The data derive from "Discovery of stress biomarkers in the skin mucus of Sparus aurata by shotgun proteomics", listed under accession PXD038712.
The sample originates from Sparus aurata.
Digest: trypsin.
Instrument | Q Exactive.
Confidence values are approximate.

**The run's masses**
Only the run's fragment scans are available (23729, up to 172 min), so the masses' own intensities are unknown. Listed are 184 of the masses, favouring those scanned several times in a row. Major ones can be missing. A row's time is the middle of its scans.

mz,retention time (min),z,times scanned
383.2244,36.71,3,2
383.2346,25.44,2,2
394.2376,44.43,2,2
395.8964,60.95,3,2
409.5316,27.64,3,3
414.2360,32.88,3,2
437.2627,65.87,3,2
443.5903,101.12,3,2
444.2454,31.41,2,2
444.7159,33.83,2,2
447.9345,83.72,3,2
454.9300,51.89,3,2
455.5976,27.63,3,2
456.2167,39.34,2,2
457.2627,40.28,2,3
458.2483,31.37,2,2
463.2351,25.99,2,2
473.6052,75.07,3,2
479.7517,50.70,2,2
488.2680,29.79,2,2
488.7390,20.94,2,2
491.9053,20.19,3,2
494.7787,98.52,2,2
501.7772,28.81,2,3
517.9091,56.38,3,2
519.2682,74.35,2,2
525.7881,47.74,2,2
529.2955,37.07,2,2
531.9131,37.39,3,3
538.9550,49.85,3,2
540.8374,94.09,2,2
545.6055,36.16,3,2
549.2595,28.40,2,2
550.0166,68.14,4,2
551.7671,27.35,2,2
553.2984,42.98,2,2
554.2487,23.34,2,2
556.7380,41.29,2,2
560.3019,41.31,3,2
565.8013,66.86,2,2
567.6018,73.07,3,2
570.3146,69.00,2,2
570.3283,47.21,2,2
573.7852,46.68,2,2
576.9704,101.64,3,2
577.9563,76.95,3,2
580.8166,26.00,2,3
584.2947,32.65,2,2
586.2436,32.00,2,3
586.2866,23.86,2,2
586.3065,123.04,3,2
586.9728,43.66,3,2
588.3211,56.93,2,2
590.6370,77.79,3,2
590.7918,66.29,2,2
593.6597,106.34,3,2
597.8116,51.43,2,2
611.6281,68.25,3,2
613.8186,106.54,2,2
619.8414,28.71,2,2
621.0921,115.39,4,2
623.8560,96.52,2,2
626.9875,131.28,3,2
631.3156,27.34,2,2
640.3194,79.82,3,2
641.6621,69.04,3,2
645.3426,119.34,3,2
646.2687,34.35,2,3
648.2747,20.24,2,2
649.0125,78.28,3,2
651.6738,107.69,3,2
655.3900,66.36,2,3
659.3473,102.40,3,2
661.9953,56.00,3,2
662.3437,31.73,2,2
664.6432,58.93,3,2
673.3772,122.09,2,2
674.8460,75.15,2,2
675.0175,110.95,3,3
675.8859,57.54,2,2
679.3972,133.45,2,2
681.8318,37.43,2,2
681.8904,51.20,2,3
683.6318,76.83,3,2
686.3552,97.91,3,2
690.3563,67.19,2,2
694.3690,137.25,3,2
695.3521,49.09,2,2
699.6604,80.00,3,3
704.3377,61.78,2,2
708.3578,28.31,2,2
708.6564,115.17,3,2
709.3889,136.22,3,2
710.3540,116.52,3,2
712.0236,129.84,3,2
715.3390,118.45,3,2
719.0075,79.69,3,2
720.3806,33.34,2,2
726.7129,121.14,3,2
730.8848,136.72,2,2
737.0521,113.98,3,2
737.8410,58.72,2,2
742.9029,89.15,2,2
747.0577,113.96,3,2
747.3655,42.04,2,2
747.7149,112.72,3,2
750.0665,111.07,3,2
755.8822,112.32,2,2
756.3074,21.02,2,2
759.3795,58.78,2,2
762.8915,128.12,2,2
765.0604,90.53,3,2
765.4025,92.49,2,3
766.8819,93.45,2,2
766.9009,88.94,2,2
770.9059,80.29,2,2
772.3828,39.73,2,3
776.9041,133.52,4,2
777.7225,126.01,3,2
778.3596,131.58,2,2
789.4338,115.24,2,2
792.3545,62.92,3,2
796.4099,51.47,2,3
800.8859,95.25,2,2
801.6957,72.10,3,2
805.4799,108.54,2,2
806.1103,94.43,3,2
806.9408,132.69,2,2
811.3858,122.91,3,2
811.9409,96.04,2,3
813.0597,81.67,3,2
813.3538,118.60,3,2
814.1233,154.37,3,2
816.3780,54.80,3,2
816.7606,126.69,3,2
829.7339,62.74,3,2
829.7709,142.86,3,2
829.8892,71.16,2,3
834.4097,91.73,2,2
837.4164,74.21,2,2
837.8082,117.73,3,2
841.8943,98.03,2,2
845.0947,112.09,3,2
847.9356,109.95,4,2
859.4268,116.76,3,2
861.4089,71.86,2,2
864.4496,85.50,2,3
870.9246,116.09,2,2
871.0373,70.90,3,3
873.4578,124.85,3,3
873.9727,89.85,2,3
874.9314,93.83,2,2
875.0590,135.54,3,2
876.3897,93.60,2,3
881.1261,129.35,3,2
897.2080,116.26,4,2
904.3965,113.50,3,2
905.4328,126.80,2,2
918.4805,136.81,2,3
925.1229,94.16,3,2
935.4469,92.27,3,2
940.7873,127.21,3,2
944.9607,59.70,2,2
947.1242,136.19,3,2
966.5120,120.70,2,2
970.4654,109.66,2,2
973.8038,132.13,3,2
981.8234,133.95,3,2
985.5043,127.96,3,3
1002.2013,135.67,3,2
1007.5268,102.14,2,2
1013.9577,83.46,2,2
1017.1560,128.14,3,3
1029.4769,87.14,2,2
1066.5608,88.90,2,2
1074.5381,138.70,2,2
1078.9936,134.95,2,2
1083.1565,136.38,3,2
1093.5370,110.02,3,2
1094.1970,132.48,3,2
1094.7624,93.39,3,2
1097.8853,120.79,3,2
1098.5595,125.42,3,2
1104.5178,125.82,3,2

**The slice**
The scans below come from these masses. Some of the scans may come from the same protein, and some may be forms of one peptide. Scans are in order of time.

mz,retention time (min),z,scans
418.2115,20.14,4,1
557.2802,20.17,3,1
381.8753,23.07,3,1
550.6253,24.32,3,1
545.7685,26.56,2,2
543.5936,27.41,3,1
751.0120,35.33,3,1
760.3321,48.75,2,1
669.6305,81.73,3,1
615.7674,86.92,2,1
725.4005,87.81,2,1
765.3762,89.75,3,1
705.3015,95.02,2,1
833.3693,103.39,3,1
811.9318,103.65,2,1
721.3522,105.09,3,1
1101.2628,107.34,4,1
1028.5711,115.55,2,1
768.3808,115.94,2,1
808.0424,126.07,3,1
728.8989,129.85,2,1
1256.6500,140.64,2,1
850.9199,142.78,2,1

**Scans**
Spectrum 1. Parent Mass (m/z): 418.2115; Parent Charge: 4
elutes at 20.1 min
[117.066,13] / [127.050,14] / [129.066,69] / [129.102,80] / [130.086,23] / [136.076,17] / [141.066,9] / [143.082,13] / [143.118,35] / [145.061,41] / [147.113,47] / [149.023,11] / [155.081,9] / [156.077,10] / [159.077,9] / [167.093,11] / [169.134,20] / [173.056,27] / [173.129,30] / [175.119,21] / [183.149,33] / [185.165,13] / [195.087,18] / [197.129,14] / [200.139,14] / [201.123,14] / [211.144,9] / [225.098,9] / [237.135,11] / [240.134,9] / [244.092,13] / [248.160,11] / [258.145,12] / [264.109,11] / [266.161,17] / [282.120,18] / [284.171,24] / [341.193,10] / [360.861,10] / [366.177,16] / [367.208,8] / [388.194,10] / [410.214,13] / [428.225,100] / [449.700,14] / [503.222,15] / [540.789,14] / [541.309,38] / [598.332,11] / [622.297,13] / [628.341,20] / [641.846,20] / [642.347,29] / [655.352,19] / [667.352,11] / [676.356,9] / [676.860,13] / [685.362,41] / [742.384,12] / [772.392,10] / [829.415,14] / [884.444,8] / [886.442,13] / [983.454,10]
Candidate: GADGSSRPLGSGSISGHK (near certain)
Source protein: TAP binding protein (tapasin), tandem duplicate 1 (tapbp.1, A0A671TGC6)
Ions assigned:
[117.066,13] (none) / [127.050,14] (none) / [129.066,69] (b2) / [129.102,80] (y1-H2O) / [130.086,23] (y1-NH3) / [136.076,17] (none) / [141.066,9] (none) / [143.082,13] (none) / [143.118,35] (none) / [145.061,41] (none) / [147.113,47] (y1) / [149.023,11] (none) / [155.081,9] (none) / [156.077,10] (none) / [159.077,9] (none) / [167.093,11] (none) / [169.134,20] (none) / [173.056,27] (none) / [173.129,30] (none) / [175.119,21] (none) / [183.149,33] (none) / [185.165,13] (none) / [195.087,18] (none) / [197.129,14] (none) / [200.139,14] (none) / [201.123,14] (none) / [211.144,9] (none) / [225.098,9] (none) / [237.135,11] (none) / [240.134,9] (internal LGS-H2O) / [244.092,13] (b3) / [248.160,11] (none) / [258.145,12] (internal LGS) / [264.109,11] (internal SGH-H2O) / [266.161,17] (y2-H2O) / [282.120,18] (internal SGH) / [284.171,24] (y2) / [341.193,10] (y3) / [360.861,10] (none) / [366.177,16] (none) / [367.208,8] (none) / [388.194,10] (internal GSSR) / [410.214,13] (y4-H2O) / [428.225,100] (y4) / [449.700,14] (none) / [503.222,15] (none) / [540.789,14] (none) / [541.309,38] (y5) / [598.332,11] (y12 2+) / [622.297,13] (none) / [628.341,20] (y6) / [641.846,20] (y13 2+) / [642.347,29] (y13 2+ M+1) / [655.352,19] (none) / [667.352,11] (y7-H2O) / [676.356,9] (y14-H2O 2+) / [676.860,13] (y14-H2O 2+ M+1) / [685.362,41] (y7) / [742.384,12] (none) / [772.392,10] (y8) / [829.415,14] (y9) / [884.444,8] (none) / [886.442,13] (none) / [983.454,10] (none)

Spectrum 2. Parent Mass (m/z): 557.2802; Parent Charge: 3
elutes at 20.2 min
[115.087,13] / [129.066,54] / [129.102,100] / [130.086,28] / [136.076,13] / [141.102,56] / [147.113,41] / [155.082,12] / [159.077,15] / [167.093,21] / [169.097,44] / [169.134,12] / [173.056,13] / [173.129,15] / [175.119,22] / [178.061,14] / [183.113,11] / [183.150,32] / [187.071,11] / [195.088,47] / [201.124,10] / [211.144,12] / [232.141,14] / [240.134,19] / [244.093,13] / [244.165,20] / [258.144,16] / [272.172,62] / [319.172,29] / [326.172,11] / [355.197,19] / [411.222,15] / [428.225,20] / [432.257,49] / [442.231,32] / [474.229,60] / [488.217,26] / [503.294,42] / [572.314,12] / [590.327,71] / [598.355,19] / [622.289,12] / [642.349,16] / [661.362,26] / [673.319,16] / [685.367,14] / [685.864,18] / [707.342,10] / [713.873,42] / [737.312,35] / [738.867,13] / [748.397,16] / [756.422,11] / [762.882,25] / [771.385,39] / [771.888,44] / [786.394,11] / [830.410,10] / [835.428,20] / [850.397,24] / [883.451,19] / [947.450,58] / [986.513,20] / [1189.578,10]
The same neutral mass as scan 1, in a different charge state and at about the same time. Shared peaks include scan 1's b2, b3, y1, y4 and y7.
Candidate: GADGSSRPLGSGSISGHK (very likely)
Source protein: TAP binding protein (tapasin), tandem duplicate 1 (tapbp.1, A0A671TGC6)
Ions assigned:
[115.087,13] (none) / [129.066,54] (b2) / [129.102,100] (y1-H2O) / [130.086,28] (y1-NH3) / [136.076,13] (none) / [141.102,56] (none) / [147.113,41] (y1) / [155.082,12] (none) / [159.077,15] (none) / [167.093,21] (none) / [169.097,44] (none) / [169.134,12] (none) / [173.056,13] (none) / [173.129,15] (none) / [175.119,22] (none) / [178.061,14] (none) / [183.113,11] (none) / [183.150,32] (none) / [187.071,11] (none) / [195.088,47] (none) / [201.124,10] (none) / [211.144,12] (none) / [232.141,14] (none) / [240.134,19] (none) / [244.093,13] (b3) / [244.165,20] (none) / [258.144,16] (none) / [272.172,62] (none) / [319.172,29] (none) / [326.172,11] (none) / [355.197,19] (none) / [411.222,15] (none) / [428.225,20] (y4) / [432.257,49] (none) / [442.231,32] (none) / [474.229,60] (none) / [488.217,26] (none) / [503.294,42] (none) / [572.314,12] (none) / [590.327,71] (none) / [598.355,19] (none) / [622.289,12] (none) / [642.349,16] (none) / [661.362,26] (none) / [673.319,16] (none) / [685.367,14] (y7) / [685.864,18] (none) / [707.342,10] (none) / [713.873,42] (y15 2+) / [737.312,35] (none) / [738.867,13] (none) / [748.397,16] (none) / [756.422,11] (none) / [762.882,25] (none) / [771.385,39] (y16 2+) / [771.888,44] (y16 2+ M+1) / [786.394,11] (none) / [830.410,10] (none) / [835.428,20] (none) / [850.397,24] (none) / [883.451,19] (none) / [947.450,58] (none) / [986.513,20] (none) / [1189.578,10] (none)

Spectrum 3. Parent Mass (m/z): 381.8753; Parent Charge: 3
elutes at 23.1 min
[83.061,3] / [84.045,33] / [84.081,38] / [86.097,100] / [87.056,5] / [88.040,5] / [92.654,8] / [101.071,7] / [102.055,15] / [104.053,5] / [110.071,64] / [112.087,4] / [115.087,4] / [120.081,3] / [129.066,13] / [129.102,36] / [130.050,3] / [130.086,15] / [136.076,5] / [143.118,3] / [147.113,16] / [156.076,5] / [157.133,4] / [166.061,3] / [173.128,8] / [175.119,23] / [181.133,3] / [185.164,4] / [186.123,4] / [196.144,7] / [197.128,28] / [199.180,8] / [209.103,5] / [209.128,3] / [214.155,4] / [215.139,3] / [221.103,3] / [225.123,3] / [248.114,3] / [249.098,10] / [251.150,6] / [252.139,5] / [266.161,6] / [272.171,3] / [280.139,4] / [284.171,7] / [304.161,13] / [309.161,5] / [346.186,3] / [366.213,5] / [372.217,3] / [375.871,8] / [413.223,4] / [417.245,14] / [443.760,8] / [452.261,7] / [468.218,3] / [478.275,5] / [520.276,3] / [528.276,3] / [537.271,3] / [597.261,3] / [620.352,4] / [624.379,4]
Candidate: QEARELIER (very likely)
Source protein: Proteasome subunit beta type-4 (N3, A0A024CHG3)
Ions assigned:
[83.061,3] (none) / [84.045,33] (imm E-H2O) / [84.081,38] (none) / [86.097,100] (imm L/I) / [87.056,5] (none) / [88.040,5] (none) / [92.654,8] (none) / [101.071,7] (a1) / [102.055,15] (imm E) / [104.053,5] (none) / [110.071,64] (none) / [112.087,4] (imm R-NH3) / [115.087,4] (none) / [120.081,3] (none) / [129.066,13] (none) / [129.102,36] (none) / [130.050,3] (none) / [130.086,15] (none) / [136.076,5] (none) / [143.118,3] (none) / [147.113,16] (none) / [156.076,5] (none) / [157.133,4] (none) / [166.061,3] (none) / [173.128,8] (none) / [175.119,23] (y1) / [181.133,3] (none) / [185.164,4] (none) / [186.123,4] (none) / [196.144,7] (none) / [197.128,28] (none) / [199.180,8] (none) / [209.103,5] (none) / [209.128,3] (y3 2+) / [214.155,4] (none) / [215.139,3] (none) / [221.103,3] (none) / [225.123,3] (none) / [248.114,3] (none) / [249.098,10] (none) / [251.150,6] (none) / [252.139,5] (none) / [266.161,6] (none) / [272.171,3] (none) / [280.139,4] (none) / [284.171,7] (none) / [304.161,13] (y2) / [309.161,5] (none) / [346.186,3] (none) / [366.213,5] (none) / [372.217,3] (none) / [375.871,8] (p-H2O 3+) / [413.223,4] (none) / [417.245,14] (y3) / [443.760,8] (y7 2+) / [452.261,7] (none) / [468.218,3] (b4-NH3) / [478.275,5] (none) / [520.276,3] (none) / [528.276,3] (none) / [537.271,3] (none) / [597.261,3] (b5-NH3) / [620.352,4] (none) / [624.379,4] (none)

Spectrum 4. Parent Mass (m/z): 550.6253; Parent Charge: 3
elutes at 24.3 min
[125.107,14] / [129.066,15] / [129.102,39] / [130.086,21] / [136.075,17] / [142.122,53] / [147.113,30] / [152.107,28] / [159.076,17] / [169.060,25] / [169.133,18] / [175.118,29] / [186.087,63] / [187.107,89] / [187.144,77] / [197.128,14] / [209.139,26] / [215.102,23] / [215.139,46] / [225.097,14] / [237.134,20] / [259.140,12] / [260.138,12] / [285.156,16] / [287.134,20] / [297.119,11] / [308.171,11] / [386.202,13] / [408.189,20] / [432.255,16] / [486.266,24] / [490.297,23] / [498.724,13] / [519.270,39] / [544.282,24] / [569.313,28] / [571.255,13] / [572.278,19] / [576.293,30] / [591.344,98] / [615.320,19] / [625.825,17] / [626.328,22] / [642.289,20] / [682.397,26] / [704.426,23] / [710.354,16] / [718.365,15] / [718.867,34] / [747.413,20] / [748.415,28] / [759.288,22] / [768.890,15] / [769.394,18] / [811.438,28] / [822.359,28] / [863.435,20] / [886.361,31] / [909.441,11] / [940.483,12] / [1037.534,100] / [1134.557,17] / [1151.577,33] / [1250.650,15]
Candidate: LTGQVNPEELHREK (near certain)
Source protein: Biliverdin reductase A (blvra, A0A671UCA6)
Ions assigned:
[125.107,14] (none) / [129.066,15] (none) / [129.102,39] (y1-H2O) / [130.086,21] (y1-NH3) / [136.075,17] (none) / [142.122,53] (none) / [147.113,30] (y1) / [152.107,28] (none) / [159.076,17] (none) / [169.060,25] (none) / [169.133,18] (none) / [175.118,29] (none) / [186.087,63] (none) / [187.107,89] (none) / [187.144,77] (a2) / [197.128,14] (b2-H2O) / [209.139,26] (none) / [215.102,23] (none) / [215.139,46] (b2) / [225.097,14] (none) / [237.134,20] (none) / [259.140,12] (none) / [260.138,12] (none) / [285.156,16] (internal GQV) / [287.134,20] (internal TGQ) / [297.119,11] (none) / [308.171,11] (none) / [386.202,13] (internal TGQV) / [408.189,20] (none) / [432.255,16] (y3) / [486.266,24] (none) / [490.297,23] (none) / [498.724,13] (none) / [519.270,39] (y8 2+) / [544.282,24] (none) / [569.313,28] (y4) / [571.255,13] (none) / [572.278,19] (none) / [576.293,30] (y9 2+) / [591.344,98] (none) / [615.320,19] (none) / [625.825,17] (y10 2+) / [626.328,22] (y10 2+ M+1) / [642.289,20] (none) / [682.397,26] (y5) / [704.426,23] (none) / [710.354,16] (none) / [718.365,15] (y12 2+) / [718.867,34] (none) / [747.413,20] (none) / [748.415,28] (none) / [759.288,22] (none) / [768.890,15] (y13 2+) / [769.394,18] (y13 2+ M+1) / [811.438,28] (y6) / [822.359,28] (none) / [863.435,20] (none) / [886.361,31] (none) / [909.441,11] (none) / [940.483,12] (y7) / [1037.534,100] (y8) / [1134.557,17] (y9-NH3) / [1151.577,33] (y9) / [1250.650,15] (y10)

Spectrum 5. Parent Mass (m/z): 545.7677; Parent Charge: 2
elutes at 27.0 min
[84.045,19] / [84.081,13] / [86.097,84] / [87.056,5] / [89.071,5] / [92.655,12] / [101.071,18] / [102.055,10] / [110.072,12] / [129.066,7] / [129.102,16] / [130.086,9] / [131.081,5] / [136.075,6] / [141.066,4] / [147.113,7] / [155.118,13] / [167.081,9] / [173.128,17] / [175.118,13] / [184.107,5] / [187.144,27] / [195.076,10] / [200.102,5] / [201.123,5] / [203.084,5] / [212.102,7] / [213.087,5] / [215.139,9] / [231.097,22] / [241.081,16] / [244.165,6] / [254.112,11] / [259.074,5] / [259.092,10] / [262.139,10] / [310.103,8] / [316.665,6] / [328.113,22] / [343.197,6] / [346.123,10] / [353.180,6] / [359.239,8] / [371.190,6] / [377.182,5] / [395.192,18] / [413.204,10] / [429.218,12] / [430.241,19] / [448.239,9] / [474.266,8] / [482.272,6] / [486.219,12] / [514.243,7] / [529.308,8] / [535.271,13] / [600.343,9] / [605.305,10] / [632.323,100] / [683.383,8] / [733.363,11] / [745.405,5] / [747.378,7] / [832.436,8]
Candidate: EESIPSSVDK (near certain)
Source protein: inorganic diphosphatase (PPA1, A0A671XX14)
Ions assigned:
[84.045,19] (imm E-H2O) / [84.081,13] (imm K-NH3) / [86.097,84] (imm L/I) / [87.056,5] (none) / [89.071,5] (none) / [92.655,12] (none) / [101.071,18] (none) / [102.055,10] (a1) / [110.072,12] (none) / [129.066,7] (none) / [129.102,16] (y1-H2O) / [130.086,9] (y1-NH3) / [131.081,5] (none) / [136.075,6] (none) / [141.066,4] (none) / [147.113,7] (y1) / [155.118,13] (none) / [167.081,9] (none) / [173.128,17] (internal SI-CO) / [175.118,13] (none) / [184.107,5] (none) / [187.144,27] (none) / [195.076,10] (none) / [200.102,5] (none) / [201.123,5] (internal SI) / [203.084,5] (none) / [212.102,7] (none) / [213.087,5] (none) / [215.139,9] (none) / [231.097,22] (a2) / [241.081,16] (b2-H2O) / [244.165,6] (none) / [254.112,11] (none) / [259.074,5] (none) / [259.092,10] (b2) / [262.139,10] (y2) / [310.103,8] (none) / [316.665,6] (y6 2+) / [328.113,22] (b3-H2O) / [343.197,6] (y3-H2O) / [346.123,10] (b3) / [353.180,6] (none) / [359.239,8] (none) / [371.190,6] (internal PSSV) / [377.182,5] (none) / [395.192,18] (none) / [413.204,10] (none) / [429.218,12] (none) / [430.241,19] (none) / [448.239,9] (y4) / [474.266,8] (none) / [482.272,6] (none) / [486.219,12] (internal PSSVD) / [514.243,7] (none) / [529.308,8] (none) / [535.271,13] (y5) / [600.343,9] (none) / [605.305,10] (none) / [632.323,100] (y6) / [683.383,8] (none) / [733.363,11] (none) / [745.405,5] (y7) / [747.378,7] (none) / [832.436,8] (y8)

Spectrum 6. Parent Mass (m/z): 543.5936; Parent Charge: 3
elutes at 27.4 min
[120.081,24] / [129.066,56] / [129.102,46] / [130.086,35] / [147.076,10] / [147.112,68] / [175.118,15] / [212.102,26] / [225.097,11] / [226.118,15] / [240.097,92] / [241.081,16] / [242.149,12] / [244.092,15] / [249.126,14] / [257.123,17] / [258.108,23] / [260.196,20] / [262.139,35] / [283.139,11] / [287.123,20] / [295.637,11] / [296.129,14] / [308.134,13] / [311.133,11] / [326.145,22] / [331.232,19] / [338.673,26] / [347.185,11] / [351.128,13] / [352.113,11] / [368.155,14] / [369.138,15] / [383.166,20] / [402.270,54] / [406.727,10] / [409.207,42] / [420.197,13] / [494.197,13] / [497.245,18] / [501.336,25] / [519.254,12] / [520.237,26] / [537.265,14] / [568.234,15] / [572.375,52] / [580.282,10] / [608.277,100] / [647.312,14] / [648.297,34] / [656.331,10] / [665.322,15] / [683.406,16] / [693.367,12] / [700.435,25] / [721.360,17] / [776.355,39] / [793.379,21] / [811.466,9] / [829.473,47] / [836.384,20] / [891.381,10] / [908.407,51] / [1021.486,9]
Candidate: TSHGPQIDQQQFDK (near certain)
Source protein: Aldehyde dehydrogenase 1 family, member A3 (ALDH1A3, A0A671V356)
Ions assigned:
[120.081,24] (imm F) / [129.066,56] (none) / [129.102,46] (y1-H2O) / [130.086,35] (y1-NH3) / [147.076,10] (none) / [147.112,68] (y1) / [175.118,15] (none) / [212.102,26] (none) / [225.097,11] (internal SH) / [226.118,15] (internal PQ) / [240.097,92] (none) / [241.081,16] (none) / [242.149,12] (internal QI) / [244.092,15] (internal DQ) / [249.126,14] (none) / [257.123,17] (internal QQ) / [258.108,23] (none) / [260.196,20] (none) / [262.139,35] (y2) / [283.139,11] (internal GPQ) / [287.123,20] (none) / [295.637,11] (b6-H2O 2+) / [296.129,14] (b6-NH3 2+) / [308.134,13] (b3-H2O) / [311.133,11] (none) / [326.145,22] (b3) / [331.232,19] (none) / [338.673,26] (none) / [347.185,11] (none) / [351.128,13] (none) / [352.113,11] (none) / [368.155,14] (none) / [369.138,15] (none) / [383.166,20] (b4) / [402.270,54] (none) / [406.727,10] (none) / [409.207,42] (y3) / [420.197,13] (internal HGPQ) / [494.197,13] (none) / [497.245,18] (none) / [501.336,25] (none) / [519.254,12] (y4-H2O) / [520.237,26] (y4-NH3) / [537.265,14] (y4) / [568.234,15] (none) / [572.375,52] (none) / [580.282,10] (a6) / [608.277,100] (b6) / [647.312,14] (y5-H2O) / [648.297,34] (y5-NH3) / [656.331,10] (none) / [665.322,15] (y5) / [683.406,16] (none) / [693.367,12] (a7) / [700.435,25] (none) / [721.360,17] (b7) / [776.355,39] (y6-NH3) / [793.379,21] (y6) / [811.466,9] (none) / [829.473,47] (none) / [836.384,20] (b8) / [891.381,10] (y7-NH3) / [908.407,51] (y7) / [1021.486,9] (y8)
Likely interfering peptide: EQEQAVAALK, 2+, precursor 543.79. Ions: b2 258.108, y2 260.196, y3 331.232, y4 402.270, y5 501.336, y6 572.375, y7 700.435, y8 829.473

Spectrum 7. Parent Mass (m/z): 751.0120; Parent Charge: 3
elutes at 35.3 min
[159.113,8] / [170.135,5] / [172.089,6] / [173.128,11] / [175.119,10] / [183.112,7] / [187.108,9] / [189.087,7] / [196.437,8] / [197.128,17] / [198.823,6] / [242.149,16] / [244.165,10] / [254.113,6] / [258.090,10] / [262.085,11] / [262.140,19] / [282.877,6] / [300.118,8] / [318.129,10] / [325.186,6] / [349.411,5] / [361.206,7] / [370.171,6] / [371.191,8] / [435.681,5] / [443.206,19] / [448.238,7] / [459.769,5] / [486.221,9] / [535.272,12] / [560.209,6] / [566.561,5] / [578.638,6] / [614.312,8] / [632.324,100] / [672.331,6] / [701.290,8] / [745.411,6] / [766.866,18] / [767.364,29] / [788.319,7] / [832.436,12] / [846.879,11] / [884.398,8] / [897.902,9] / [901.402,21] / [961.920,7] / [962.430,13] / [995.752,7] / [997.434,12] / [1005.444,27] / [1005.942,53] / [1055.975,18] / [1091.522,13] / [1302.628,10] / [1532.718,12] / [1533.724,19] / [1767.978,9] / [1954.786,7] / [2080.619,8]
Against scan 5, this peptide measures about 1160.49 Da heavier. The peaks in common include scan 5's y2, y4, y5, y6, y7 and y8.
Candidate: AAVSETC[Carbamidomethyl]PC[Carbamidomethyl]GKEESIPSSVDK (near certain)
Source protein: inorganic diphosphatase (PPA1, A0A671XX14)
Ions assigned:
[159.113,8] (none) / [170.135,5] (none) / [172.089,6] (none) / [173.128,11] (none) / [175.119,10] (none) / [183.112,7] (none) / [187.108,9] (none) / [189.087,7] (none) / [196.437,8] (none) / [197.128,17] (none) / [198.823,6] (none) / [242.149,16] (b3) / [244.165,10] (none) / [254.113,6] (none) / [258.090,10] (none) / [262.085,11] (none) / [262.140,19] (y2) / [282.877,6] (none) / [300.118,8] (internal SET-H2O) / [318.129,10] (internal SET) / [325.186,6] (none) / [349.411,5] (none) / [361.206,7] (y3) / [370.171,6] (none) / [371.191,8] (internal PSSV) / [435.681,5] (none) / [443.206,19] (internal PC[Carbamidomethyl]GK) / [448.238,7] (y4) / [459.769,5] (none) / [486.221,9] (internal PSSVD) / [535.272,12] (y5) / [560.209,6] (none) / [566.561,5] (none) / [578.638,6] (none) / [614.312,8] (y6-H2O) / [632.324,100] (y6) / [672.331,6] (none) / [701.290,8] (b7-H2O) / [745.411,6] (y7) / [766.866,18] (y14 2+) / [767.364,29] (y14 2+ M+1) / [788.319,7] (none) / [832.436,12] (y8) / [846.879,11] (y15 2+) / [884.398,8] (none) / [897.902,9] (none) / [901.402,21] (none) / [961.920,7] (y17 2+) / [962.430,13] (y17 2+ M+1) / [995.752,7] (none) / [997.434,12] (none) / [1005.444,27] (y18 2+) / [1005.942,53] (y18 2+ M+1) / [1055.975,18] (none) / [1091.522,13] (none) / [1302.628,10] (none) / [1532.718,12] (y14) / [1533.724,19] (y14 M+1) / [1767.978,9] (none) / [1954.786,7] (none) / [2080.619,8] (none)

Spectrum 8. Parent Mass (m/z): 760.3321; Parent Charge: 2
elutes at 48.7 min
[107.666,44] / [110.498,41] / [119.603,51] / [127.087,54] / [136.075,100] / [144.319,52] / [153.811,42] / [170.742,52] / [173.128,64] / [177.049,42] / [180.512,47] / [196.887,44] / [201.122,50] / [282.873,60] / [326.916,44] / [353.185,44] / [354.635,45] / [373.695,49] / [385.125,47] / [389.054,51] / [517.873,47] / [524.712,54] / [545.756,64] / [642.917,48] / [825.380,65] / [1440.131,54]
Candidate: TVYGGGC[Carbamidomethyl]SEMLM[Oxidation]AK (long shot) / TVYGGGC[Carbamidomethyl]SEM[Oxidation]LMAK (long shot)
Same sequence; the site is what is uncertain.
Source protein: T-complex protein 1 subunit beta (CCT2, A0A671W8P1), if the peptide is right
Ions assigned under the best match:
[107.666,44] (none) / [110.498,41] (none) / [119.603,51] (none) / [127.087,54] (none) / [136.075,100] (imm Y) / [144.319,52] (none) / [153.811,42] (none) / [170.742,52] (none) / [173.128,64] (a2) / [177.049,42] (none) / [180.512,47] (none) / [196.887,44] (none) / [201.122,50] (b2) / [282.873,60] (none) / [326.916,44] (none) / [353.185,44] (none) / [354.635,45] (none) / [373.695,49] (none) / [385.125,47] (none) / [389.054,51] (none) / [517.873,47] (none) / [524.712,54] (none) / [545.756,64] (none) / [642.917,48] (none) / [825.380,65] (y7) / [1440.131,54] (none)

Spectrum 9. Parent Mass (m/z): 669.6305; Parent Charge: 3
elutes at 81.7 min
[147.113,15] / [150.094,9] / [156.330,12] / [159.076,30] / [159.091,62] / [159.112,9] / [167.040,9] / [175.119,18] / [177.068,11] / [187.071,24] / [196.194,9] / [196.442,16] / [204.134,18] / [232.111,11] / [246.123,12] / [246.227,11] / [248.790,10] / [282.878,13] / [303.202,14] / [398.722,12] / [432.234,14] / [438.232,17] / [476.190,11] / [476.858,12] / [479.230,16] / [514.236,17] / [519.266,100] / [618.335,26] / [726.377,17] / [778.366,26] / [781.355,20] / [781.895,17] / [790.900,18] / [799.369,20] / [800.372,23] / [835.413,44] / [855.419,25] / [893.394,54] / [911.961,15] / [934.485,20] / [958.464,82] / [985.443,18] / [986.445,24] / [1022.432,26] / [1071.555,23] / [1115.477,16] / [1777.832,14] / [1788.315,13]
Candidate: DGGQRPTSWEDC[Carbamidomethyl]VSWAR (near certain)
Source protein: E1 ubiquitin-activating enzyme (uba7, A0A671XK77)
Ions assigned:
[147.113,15] (none) / [150.094,9] (none) / [156.330,12] (none) / [159.076,30] (none) / [159.091,62] (imm W) / [159.112,9] (none) / [167.040,9] (none) / [175.119,18] (y1) / [177.068,11] (none) / [187.071,24] (none) / [196.194,9] (none) / [196.442,16] (none) / [204.134,18] (none) / [232.111,11] (none) / [246.123,12] (none) / [246.227,11] (none) / [248.790,10] (none) / [282.878,13] (none) / [303.202,14] (none) / [398.722,12] (none) / [432.234,14] (y3) / [438.232,17] (none) / [476.190,11] (none) / [476.858,12] (none) / [479.230,16] (none) / [514.236,17] (b5) / [519.266,100] (y4) / [618.335,26] (y5) / [726.377,17] (none) / [778.366,26] (y6) / [781.355,20] (b8-H2O) / [781.895,17] (none) / [790.900,18] (none) / [799.369,20] (b8) / [800.372,23] (none) / [835.413,44] (none) / [855.419,25] (none) / [893.394,54] (y7) / [911.961,15] (none) / [934.485,20] (none) / [958.464,82] (none) / [985.443,18] (b9) / [986.445,24] (none) / [1022.432,26] (y8) / [1071.555,23] (none) / [1115.477,16] (none) / [1777.832,14] (none) / [1788.315,13] (none)
Likely interfering peptide: LLRAEMEDLVSSKDDVGK, 3+, precursor 669.01. Ions: y1 147.113, y2 204.134, y3 303.202, y8 835.413, y9 934.485, b8 958.464, b9 1071.555

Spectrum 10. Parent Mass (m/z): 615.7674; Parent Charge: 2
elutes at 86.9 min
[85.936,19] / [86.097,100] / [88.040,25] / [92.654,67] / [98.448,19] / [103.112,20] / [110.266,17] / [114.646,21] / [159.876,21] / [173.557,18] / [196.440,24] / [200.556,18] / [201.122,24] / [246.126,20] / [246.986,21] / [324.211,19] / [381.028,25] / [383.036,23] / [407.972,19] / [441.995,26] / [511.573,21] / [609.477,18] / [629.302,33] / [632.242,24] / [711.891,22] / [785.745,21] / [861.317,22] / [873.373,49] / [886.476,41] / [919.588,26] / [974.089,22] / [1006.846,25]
Candidate: [Acetyl]-SDIDEGFYSR (toss-up)
Source protein: E1 ubiquitin-activating enzyme (uba7, A0A671XK77), if the peptide is right
Ions assigned:
[85.936,19] (none) / [86.097,100] (imm L/I) / [88.040,25] (imm D) / [92.654,67] (none) / [98.448,19] (none) / [103.112,20] (none) / [110.266,17] (none) / [114.646,21] (none) / [159.876,21] (none) / [173.557,18] (none) / [196.440,24] (none) / [200.556,18] (none) / [201.122,24] (none) / [246.126,20] (none) / [246.986,21] (none) / [324.211,19] (none) / [381.028,25] (none) / [383.036,23] (none) / [407.972,19] (none) / [441.995,26] (none) / [511.573,21] (none) / [609.477,18] (none) / [629.302,33] (y5) / [632.242,24] (none) / [711.891,22] (none) / [785.745,21] (none) / [861.317,22] (none) / [873.373,49] (y7) / [886.476,41] (none) / [919.588,26] (none) / [974.089,22] (none) / [1006.846,25] (none)

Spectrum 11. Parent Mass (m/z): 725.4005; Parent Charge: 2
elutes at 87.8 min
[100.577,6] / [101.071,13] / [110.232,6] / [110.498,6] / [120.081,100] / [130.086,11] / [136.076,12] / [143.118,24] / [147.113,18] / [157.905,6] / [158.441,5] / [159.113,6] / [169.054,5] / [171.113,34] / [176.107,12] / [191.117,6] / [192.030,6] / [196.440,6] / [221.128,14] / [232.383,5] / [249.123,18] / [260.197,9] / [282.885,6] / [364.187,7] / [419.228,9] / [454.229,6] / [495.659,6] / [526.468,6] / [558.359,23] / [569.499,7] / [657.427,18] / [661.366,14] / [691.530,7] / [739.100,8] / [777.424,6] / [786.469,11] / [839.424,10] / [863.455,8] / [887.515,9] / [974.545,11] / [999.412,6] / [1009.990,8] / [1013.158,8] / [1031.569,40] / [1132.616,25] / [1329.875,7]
Candidate: VAFTGSTEVGQLIK (near certain)
Source protein: Aldehyde dehydrogenase 1 family, member A3 (ALDH1A3, A0A671V356)
Ions assigned:
[100.577,6] (none) / [101.071,13] (imm Q) / [110.232,6] (none) / [110.498,6] (none) / [120.081,100] (imm F) / [130.086,11] (y1-NH3) / [136.076,12] (none) / [143.118,24] (a2) / [147.113,18] (y1) / [157.905,6] (none) / [158.441,5] (none) / [159.113,6] (none) / [169.054,5] (none) / [171.113,34] (b2) / [176.107,12] (none) / [191.117,6] (none) / [192.030,6] (none) / [196.440,6] (none) / [221.128,14] (internal FT-CO) / [232.383,5] (none) / [249.123,18] (internal FT) / [260.197,9] (y2) / [282.885,6] (none) / [364.187,7] (none) / [419.228,9] (b4) / [454.229,6] (none) / [495.659,6] (none) / [526.468,6] (none) / [558.359,23] (y5) / [569.499,7] (none) / [657.427,18] (y6) / [661.366,14] (none) / [691.530,7] (none) / [739.100,8] (none) / [777.424,6] (none) / [786.469,11] (y7) / [839.424,10] (none) / [863.455,8] (none) / [887.515,9] (y8) / [974.545,11] (y9) / [999.412,6] (none) / [1009.990,8] (none) / [1013.158,8] (none) / [1031.569,40] (y10) / [1132.616,25] (y11) / [1329.875,7] (none)

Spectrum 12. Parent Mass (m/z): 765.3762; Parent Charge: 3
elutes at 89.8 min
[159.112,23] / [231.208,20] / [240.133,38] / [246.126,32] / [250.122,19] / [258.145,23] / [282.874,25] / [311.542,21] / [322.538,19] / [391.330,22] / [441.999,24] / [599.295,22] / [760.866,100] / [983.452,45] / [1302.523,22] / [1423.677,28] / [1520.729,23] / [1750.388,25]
Candidate: VASVC[Carbamidomethyl]LGSPPETISWEYRDK (very likely)
Source protein: Bleomycin hydrolase (BLMH, A0A671WMG5)
Ions assigned:
[159.112,23] (none) / [231.208,20] (none) / [240.133,38] (b3-H2O) / [246.126,32] (none) / [250.122,19] (none) / [258.145,23] (b3) / [282.874,25] (none) / [311.542,21] (none) / [322.538,19] (none) / [391.330,22] (none) / [441.999,24] (none) / [599.295,22] (y9 2+) / [760.866,100] (y12 2+) / [983.452,45] (y7) / [1302.523,22] (none) / [1423.677,28] (y11) / [1520.729,23] (y12) / [1750.388,25] (none)

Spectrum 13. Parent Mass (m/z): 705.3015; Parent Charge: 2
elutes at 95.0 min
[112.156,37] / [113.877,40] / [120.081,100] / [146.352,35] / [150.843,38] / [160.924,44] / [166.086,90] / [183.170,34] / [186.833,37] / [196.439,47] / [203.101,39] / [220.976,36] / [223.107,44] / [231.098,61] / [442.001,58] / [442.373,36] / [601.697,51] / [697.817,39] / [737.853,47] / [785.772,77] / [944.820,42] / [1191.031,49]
Candidate: TETPNWAGQDSGF (very likely)
Source protein: Eukaryotic translation initiation factor 3 subunit E (eif3ea, A0A671WFM6)
Ions assigned:
[112.156,37] (none) / [113.877,40] (none) / [120.081,100] (imm F) / [146.352,35] (none) / [150.843,38] (none) / [160.924,44] (none) / [166.086,90] (y1) / [183.170,34] (none) / [186.833,37] (none) / [196.439,47] (none) / [203.101,39] (a2) / [220.976,36] (none) / [223.107,44] (y2) / [231.098,61] (b2) / [442.001,58] (none) / [442.373,36] (none) / [601.697,51] (none) / [697.817,39] (none) / [737.853,47] (none) / [785.772,77] (none) / [944.820,42] (none) / [1191.031,49] (none)

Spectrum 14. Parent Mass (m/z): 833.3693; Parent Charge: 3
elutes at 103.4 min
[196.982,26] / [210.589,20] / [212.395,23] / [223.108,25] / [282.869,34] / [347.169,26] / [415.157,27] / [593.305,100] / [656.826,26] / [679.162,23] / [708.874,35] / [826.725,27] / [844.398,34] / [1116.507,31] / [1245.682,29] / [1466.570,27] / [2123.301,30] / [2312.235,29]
Candidate: AFQYVMDNQGIDSDASYPYTGR (toss-up)
Source protein: Cathepsin S (CTSS, A0A671VF64), if the peptide is right
Ions assigned:
[196.982,26] (none) / [210.589,20] (none) / [212.395,23] (none) / [223.108,25] (none) / [282.869,34] (none) / [347.169,26] (b3) / [415.157,27] (internal DNQG) / [593.305,100] (y5) / [656.826,26] (none) / [679.162,23] (none) / [708.874,35] (none) / [826.725,27] (none) / [844.398,34] (none) / [1116.507,31] (y10) / [1245.682,29] (none) / [1466.570,27] (none) / [2123.301,30] (none) / [2312.235,29] (none)

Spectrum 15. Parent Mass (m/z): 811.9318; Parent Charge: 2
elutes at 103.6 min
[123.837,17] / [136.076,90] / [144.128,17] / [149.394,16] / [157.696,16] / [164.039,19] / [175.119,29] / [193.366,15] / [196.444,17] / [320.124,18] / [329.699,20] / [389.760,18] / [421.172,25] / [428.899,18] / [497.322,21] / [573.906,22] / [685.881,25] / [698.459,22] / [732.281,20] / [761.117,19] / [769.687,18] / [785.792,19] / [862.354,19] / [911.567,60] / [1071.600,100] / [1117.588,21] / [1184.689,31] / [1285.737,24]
Candidate: SSYTLC[Carbamidomethyl]VNSPLIIR (very likely)
Source protein: Epithelial splicing regulatory protein 2 (ESRP2, A0A671VGH8)
Ions assigned:
[123.837,17] (none) / [136.076,90] (imm Y) / [144.128,17] (none) / [149.394,16] (none) / [157.696,16] (none) / [164.039,19] (none) / [175.119,29] (y1) / [193.366,15] (none) / [196.444,17] (none) / [320.124,18] (b3-H2O) / [329.699,20] (none) / [389.760,18] (none) / [421.172,25] (b4-H2O) / [428.899,18] (none) / [497.322,21] (none) / [573.906,22] (none) / [685.881,25] (none) / [698.459,22] (y6) / [732.281,20] (none) / [761.117,19] (none) / [769.687,18] (none) / [785.792,19] (none) / [862.354,19] (none) / [911.567,60] (y8) / [1071.600,100] (y9) / [1117.588,21] (none) / [1184.689,31] (y10) / [1285.737,24] (y11)

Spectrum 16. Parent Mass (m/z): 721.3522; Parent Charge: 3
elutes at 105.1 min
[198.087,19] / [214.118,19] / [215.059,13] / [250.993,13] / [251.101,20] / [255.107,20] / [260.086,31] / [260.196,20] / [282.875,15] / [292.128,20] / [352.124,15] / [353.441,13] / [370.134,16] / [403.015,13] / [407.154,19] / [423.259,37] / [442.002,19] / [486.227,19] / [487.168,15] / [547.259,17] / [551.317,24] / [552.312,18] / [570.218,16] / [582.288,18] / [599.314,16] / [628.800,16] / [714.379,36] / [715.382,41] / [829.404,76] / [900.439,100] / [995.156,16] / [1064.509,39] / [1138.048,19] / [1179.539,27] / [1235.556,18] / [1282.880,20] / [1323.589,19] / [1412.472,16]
Candidate: VNGNTILGASGDYADYQYLK (near certain)
Source protein: Proteasome subunit beta type-4 (N3, A0A024CHG3)
Ions assigned:
[198.087,19] (none) / [214.118,19] (b2) / [215.059,13] (none) / [250.993,13] (none) / [251.101,20] (none) / [255.107,20] (none) / [260.086,31] (internal SGD) / [260.196,20] (y2) / [282.875,15] (none) / [292.128,20] (internal YQ) / [352.124,15] (none) / [353.441,13] (none) / [370.134,16] (none) / [403.015,13] (none) / [407.154,19] (internal DYQ) / [423.259,37] (y3) / [442.002,19] (none) / [486.227,19] (b5) / [487.168,15] (none) / [547.259,17] (none) / [551.317,24] (y4) / [552.312,18] (none) / [570.218,16] (internal DYQY) / [582.288,18] (b6-NH3) / [599.314,16] (b6) / [628.800,16] (none) / [714.379,36] (y5) / [715.382,41] (none) / [829.404,76] (y6) / [900.439,100] (y7) / [995.156,16] (none) / [1064.509,39] (none) / [1138.048,19] (none) / [1179.539,27] (none) / [1235.556,18] (y10) / [1282.880,20] (none) / [1323.589,19] (none) / [1412.472,16] (none)

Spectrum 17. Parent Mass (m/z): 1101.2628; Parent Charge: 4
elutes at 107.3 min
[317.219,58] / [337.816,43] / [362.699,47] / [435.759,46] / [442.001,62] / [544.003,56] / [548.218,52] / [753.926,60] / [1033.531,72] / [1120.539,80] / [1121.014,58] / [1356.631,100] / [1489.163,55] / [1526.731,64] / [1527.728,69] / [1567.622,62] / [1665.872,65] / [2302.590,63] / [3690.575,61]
Candidate: no confident match

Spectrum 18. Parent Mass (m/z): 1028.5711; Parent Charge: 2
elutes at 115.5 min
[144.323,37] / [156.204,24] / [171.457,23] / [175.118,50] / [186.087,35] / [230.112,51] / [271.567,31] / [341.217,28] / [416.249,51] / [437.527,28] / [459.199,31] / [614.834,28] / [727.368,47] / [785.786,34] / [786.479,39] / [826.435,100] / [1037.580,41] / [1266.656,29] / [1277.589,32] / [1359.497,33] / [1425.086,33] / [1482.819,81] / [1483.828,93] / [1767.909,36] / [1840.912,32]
Candidate: not identified

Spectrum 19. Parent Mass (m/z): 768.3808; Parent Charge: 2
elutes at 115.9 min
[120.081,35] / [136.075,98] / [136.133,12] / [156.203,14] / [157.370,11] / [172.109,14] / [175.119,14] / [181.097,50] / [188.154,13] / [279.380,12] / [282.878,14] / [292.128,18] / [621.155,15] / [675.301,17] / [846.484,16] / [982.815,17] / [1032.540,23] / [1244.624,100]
Candidate: YQPDADTLLNMVR (very likely)
Source protein: E1 ubiquitin-activating enzyme (uba7, A0A671XK77)
Ions assigned:
[120.081,35] (none) / [136.075,98] (imm Y) / [136.133,12] (none) / [156.203,14] (none) / [157.370,11] (none) / [172.109,14] (none) / [175.119,14] (y1) / [181.097,50] (none) / [188.154,13] (none) / [279.380,12] (none) / [282.878,14] (none) / [292.128,18] (b2) / [621.155,15] (none) / [675.301,17] (none) / [846.484,16] (y7) / [982.815,17] (none) / [1032.540,23] (y9) / [1244.624,100] (y11)

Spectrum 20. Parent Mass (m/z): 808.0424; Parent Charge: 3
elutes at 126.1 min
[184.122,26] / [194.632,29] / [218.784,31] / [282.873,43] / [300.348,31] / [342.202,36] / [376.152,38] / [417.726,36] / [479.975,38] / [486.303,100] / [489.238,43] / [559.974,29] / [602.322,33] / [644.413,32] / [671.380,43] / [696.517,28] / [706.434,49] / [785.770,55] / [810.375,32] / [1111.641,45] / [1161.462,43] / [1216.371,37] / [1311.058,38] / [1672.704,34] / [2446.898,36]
Candidate: M[Oxidation]LDLLPSFSEDEDNENAPTIR (very likely)
Source protein: E1 ubiquitin-activating enzyme (uba7, A0A671XK77)
Ions assigned:
[184.122,26] (none) / [194.632,29] (none) / [218.784,31] (none) / [282.873,43] (none) / [300.348,31] (none) / [342.202,36] (internal LDL) / [376.152,38] (b3) / [417.726,36] (none) / [479.975,38] (none) / [486.303,100] (y4) / [489.238,43] (b4) / [559.974,29] (none) / [602.322,33] (b5) / [644.413,32] (none) / [671.380,43] (y6) / [696.517,28] (none) / [706.434,49] (none) / [785.770,55] (none) / [810.375,32] (none) / [1111.641,45] (none) / [1161.462,43] (none) / [1216.371,37] (none) / [1311.058,38] (none) / [1672.704,34] (none) / [2446.898,36] (none)

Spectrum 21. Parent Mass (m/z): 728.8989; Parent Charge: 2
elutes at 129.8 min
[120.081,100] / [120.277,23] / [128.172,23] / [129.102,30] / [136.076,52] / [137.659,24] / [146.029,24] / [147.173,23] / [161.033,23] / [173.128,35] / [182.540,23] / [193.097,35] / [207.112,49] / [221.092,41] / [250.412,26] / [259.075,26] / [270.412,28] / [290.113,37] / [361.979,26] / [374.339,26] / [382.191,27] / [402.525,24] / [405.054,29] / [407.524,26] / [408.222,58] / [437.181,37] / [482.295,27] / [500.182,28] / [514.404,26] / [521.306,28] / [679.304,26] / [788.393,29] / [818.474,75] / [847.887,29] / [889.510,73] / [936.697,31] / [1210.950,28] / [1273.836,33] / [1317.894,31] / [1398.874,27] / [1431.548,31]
Candidate: GYSFIAPSILFNK (very likely)
Source protein: Ribosomal protein S6 kinase (RPS6KA4, A0A671U4D1)
Ions assigned:
[120.081,100] (imm F) / [120.277,23] (none) / [128.172,23] (none) / [129.102,30] (y1-H2O) / [136.076,52] (imm Y) / [137.659,24] (none) / [146.029,24] (none) / [147.173,23] (none) / [161.033,23] (none) / [173.128,35] (none) / [182.540,23] (none) / [193.097,35] (a2) / [207.112,49] (none) / [221.092,41] (b2) / [250.412,26] (none) / [259.075,26] (none) / [270.412,28] (none) / [290.113,37] (b3-H2O) / [361.979,26] (none) / [374.339,26] (none) / [382.191,27] (none) / [402.525,24] (none) / [405.054,29] (none) / [407.524,26] (none) / [408.222,58] (y3) / [437.181,37] (b4-H2O) / [482.295,27] (none) / [500.182,28] (none) / [514.404,26] (none) / [521.306,28] (y4) / [679.304,26] (none) / [788.393,29] (none) / [818.474,75] (y7) / [847.887,29] (none) / [889.510,73] (y8) / [936.697,31] (none) / [1210.950,28] (none) / [1273.836,33] (none) / [1317.894,31] (none) / [1398.874,27] (none) / [1431.548,31] (none)

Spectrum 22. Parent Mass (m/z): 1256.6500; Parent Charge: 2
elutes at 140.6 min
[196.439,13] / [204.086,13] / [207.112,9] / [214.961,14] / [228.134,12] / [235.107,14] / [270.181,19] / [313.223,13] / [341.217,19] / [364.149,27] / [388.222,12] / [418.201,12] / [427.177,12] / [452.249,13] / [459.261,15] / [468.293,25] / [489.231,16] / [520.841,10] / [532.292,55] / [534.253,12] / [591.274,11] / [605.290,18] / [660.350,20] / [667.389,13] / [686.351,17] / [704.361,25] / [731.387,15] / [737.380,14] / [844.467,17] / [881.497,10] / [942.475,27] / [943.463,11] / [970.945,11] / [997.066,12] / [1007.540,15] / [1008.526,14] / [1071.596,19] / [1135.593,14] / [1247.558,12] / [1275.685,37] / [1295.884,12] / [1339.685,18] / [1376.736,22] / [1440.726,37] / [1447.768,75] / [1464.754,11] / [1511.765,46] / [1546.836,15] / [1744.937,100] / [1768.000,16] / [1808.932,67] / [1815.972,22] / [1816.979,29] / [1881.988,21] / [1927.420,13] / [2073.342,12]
Candidate: LGVAYEAPTVATGFGAYLAQPLM[Oxidation]R (near certain)
Source protein: Proteasome subunit beta type-4 (N3, A0A024CHG3)
Ions assigned:
[196.439,13] (none) / [204.086,13] (none) / [207.112,9] (none) / [214.961,14] (none) / [228.134,12] (internal GVA) / [235.107,14] (none) / [270.181,19] (b3) / [313.223,13] (a4) / [341.217,19] (b4) / [364.149,27] (internal AYE) / [388.222,12] (none) / [418.201,12] (none) / [427.177,12] (none) / [452.249,13] (none) / [459.261,15] (none) / [468.293,25] (y4-CH4SO) / [489.231,16] (none) / [520.841,10] (none) / [532.292,55] (y4) / [534.253,12] (none) / [591.274,11] (none) / [605.290,18] (none) / [660.350,20] (y5) / [667.389,13] (y6-CH4SO) / [686.351,17] (b7-H2O) / [704.361,25] (b7) / [731.387,15] (y6) / [737.380,14] (none) / [844.467,17] (y7) / [881.497,10] (none) / [942.475,27] (none) / [943.463,11] (none) / [970.945,11] (none) / [997.066,12] (none) / [1007.540,15] (y8) / [1008.526,14] (none) / [1071.596,19] (y10-CH4SO) / [1135.593,14] (y10) / [1247.558,12] (none) / [1275.685,37] (y12-CH4SO) / [1295.884,12] (none) / [1339.685,18] (y12) / [1376.736,22] (y13-CH4SO) / [1440.726,37] (y13) / [1447.768,75] (y14-CH4SO) / [1464.754,11] (none) / [1511.765,46] (y14) / [1546.836,15] (y15-CH4SO) / [1744.937,100] (y17-CH4SO) / [1768.000,16] (none) / [1808.932,67] (y17) / [1815.972,22] (y18-CH4SO) / [1816.979,29] (y18-CH4SO M+1) / [1881.988,21] (none) / [1927.420,13] (none) / [2073.342,12] (none)

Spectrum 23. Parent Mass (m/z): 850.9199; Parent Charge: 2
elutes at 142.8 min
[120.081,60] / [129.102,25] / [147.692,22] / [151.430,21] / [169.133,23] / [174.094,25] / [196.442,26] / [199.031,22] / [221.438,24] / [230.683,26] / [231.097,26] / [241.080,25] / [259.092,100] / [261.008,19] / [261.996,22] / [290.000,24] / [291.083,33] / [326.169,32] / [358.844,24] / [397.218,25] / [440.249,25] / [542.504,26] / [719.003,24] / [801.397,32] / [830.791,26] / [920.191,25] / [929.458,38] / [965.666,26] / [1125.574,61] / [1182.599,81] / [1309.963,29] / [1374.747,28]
Candidate: EEIFGPVQC[Carbamidomethyl]IFSFK (very likely)
Source protein: Aldehyde dehydrogenase 1 family, member A3 (ALDH1A3, A0A671V356)
Ions assigned:
[120.081,60] (imm F) / [129.102,25] (y1-H2O) / [147.692,22] (none) / [151.430,21] (none) / [169.133,23] (none) / [174.094,25] (none) / [196.442,26] (none) / [199.031,22] (none) / [221.438,24] (none) / [230.683,26] (none) / [231.097,26] (a2) / [241.080,25] (b2-H2O) / [259.092,100] (b2) / [261.008,19] (none) / [261.996,22] (none) / [290.000,24] (none) / [291.083,33] (none) / [326.169,32] (none) / [358.844,24] (none) / [397.218,25] (none) / [440.249,25] (none) / [542.504,26] (none) / [719.003,24] (none) / [801.397,32] (y6) / [830.791,26] (none) / [920.191,25] (none) / [929.458,38] (y7) / [965.666,26] (none) / [1125.574,61] (y9) / [1182.599,81] (y10) / [1309.963,29] (none) / [1374.747,28] (none)

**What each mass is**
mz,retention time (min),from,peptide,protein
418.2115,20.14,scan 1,GADGSSRPLGSGSISGHK,tapbp.1
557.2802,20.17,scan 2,GADGSSRPLGSGSISGHK,tapbp.1
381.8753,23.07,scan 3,QEARELIER,Proteasome subunit beta type-4 (A0A024CHG3)
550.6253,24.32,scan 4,LTGQVNPEELHREK,blvra
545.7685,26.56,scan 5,EESIPSSVDK,PPA1
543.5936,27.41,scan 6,TSHGPQIDQQQFDK,ALDH1A3
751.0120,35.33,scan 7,AAVSETC[Carbamidomethyl]PC[Carbamidomethyl]GKEESIPSSVDK,PPA1
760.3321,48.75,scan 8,TVYGGGC[Carbamidomethyl]SEMLM[Oxidation]AK (only a guess),"CCT2, if the peptide is right"
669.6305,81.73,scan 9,DGGQRPTSWEDC[Carbamidomethyl]VSWAR,uba7
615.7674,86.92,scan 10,[Acetyl]-SDIDEGFYSR (uncertain),"uba7, if the peptide is right"
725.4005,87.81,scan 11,VAFTGSTEVGQLIK,ALDH1A3
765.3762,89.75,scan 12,VASVC[Carbamidomethyl]LGSPPETISWEYRDK,BLMH
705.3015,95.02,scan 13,TETPNWAGQDSGF,eif3ea
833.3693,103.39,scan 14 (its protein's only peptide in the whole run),AFQYVMDNQGIDSDASYPYTGR (uncertain),"CTSS, if the peptide is right (rests on one peptide)"
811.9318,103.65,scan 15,SSYTLC[Carbamidomethyl]VNSPLIIR,ESRP2
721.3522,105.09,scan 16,VNGNTILGASGDYADYQYLK,Proteasome subunit beta type-4 (A0A024CHG3)
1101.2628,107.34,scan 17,unknown,-
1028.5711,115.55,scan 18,unknown,-
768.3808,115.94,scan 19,YQPDADTLLNMVR,uba7
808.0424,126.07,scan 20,M[Oxidation]LDLLPSFSEDEDNENAPTIR,uba7
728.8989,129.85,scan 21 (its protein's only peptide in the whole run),GYSFIAPSILFNK,RPS6KA4 (rests on one peptide)
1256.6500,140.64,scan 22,LGVAYEAPTVATGFGAYLAQPLM[Oxidation]R,Proteasome subunit beta type-4 (A0A024CHG3)
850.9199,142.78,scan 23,EEIFGPVQC[Carbamidomethyl]IFSFK,ALDH1A3

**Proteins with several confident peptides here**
- Scans 3, 16 and 22: 3 peptides of Proteasome subunit beta type-4 (N3, A0A024CHG3). These scans cover residues 82-101, 165-188 and 200-208 of its 252 residues.
- Scans 5 and 7: 2 peptides of inorganic diphosphatase (PPA1, A0A671XX14). These scans cover residues 264-284 of its 291 residues.
- Scans 6, 11 and 23: 3 peptides of Aldehyde dehydrogenase 1 family, member A3 (ALDH1A3, A0A671V356). These scans cover residues 264-277, 362-375 and 421-434 of its 522 residues.
- Scans 9, 19 and 20: 3 peptides of E1 ubiquitin-activating enzyme (uba7, A0A671XK77). These scans cover residues 306-318, 651-667 and 988-1008 of its 1012 residues. Scan 10 may belong here too.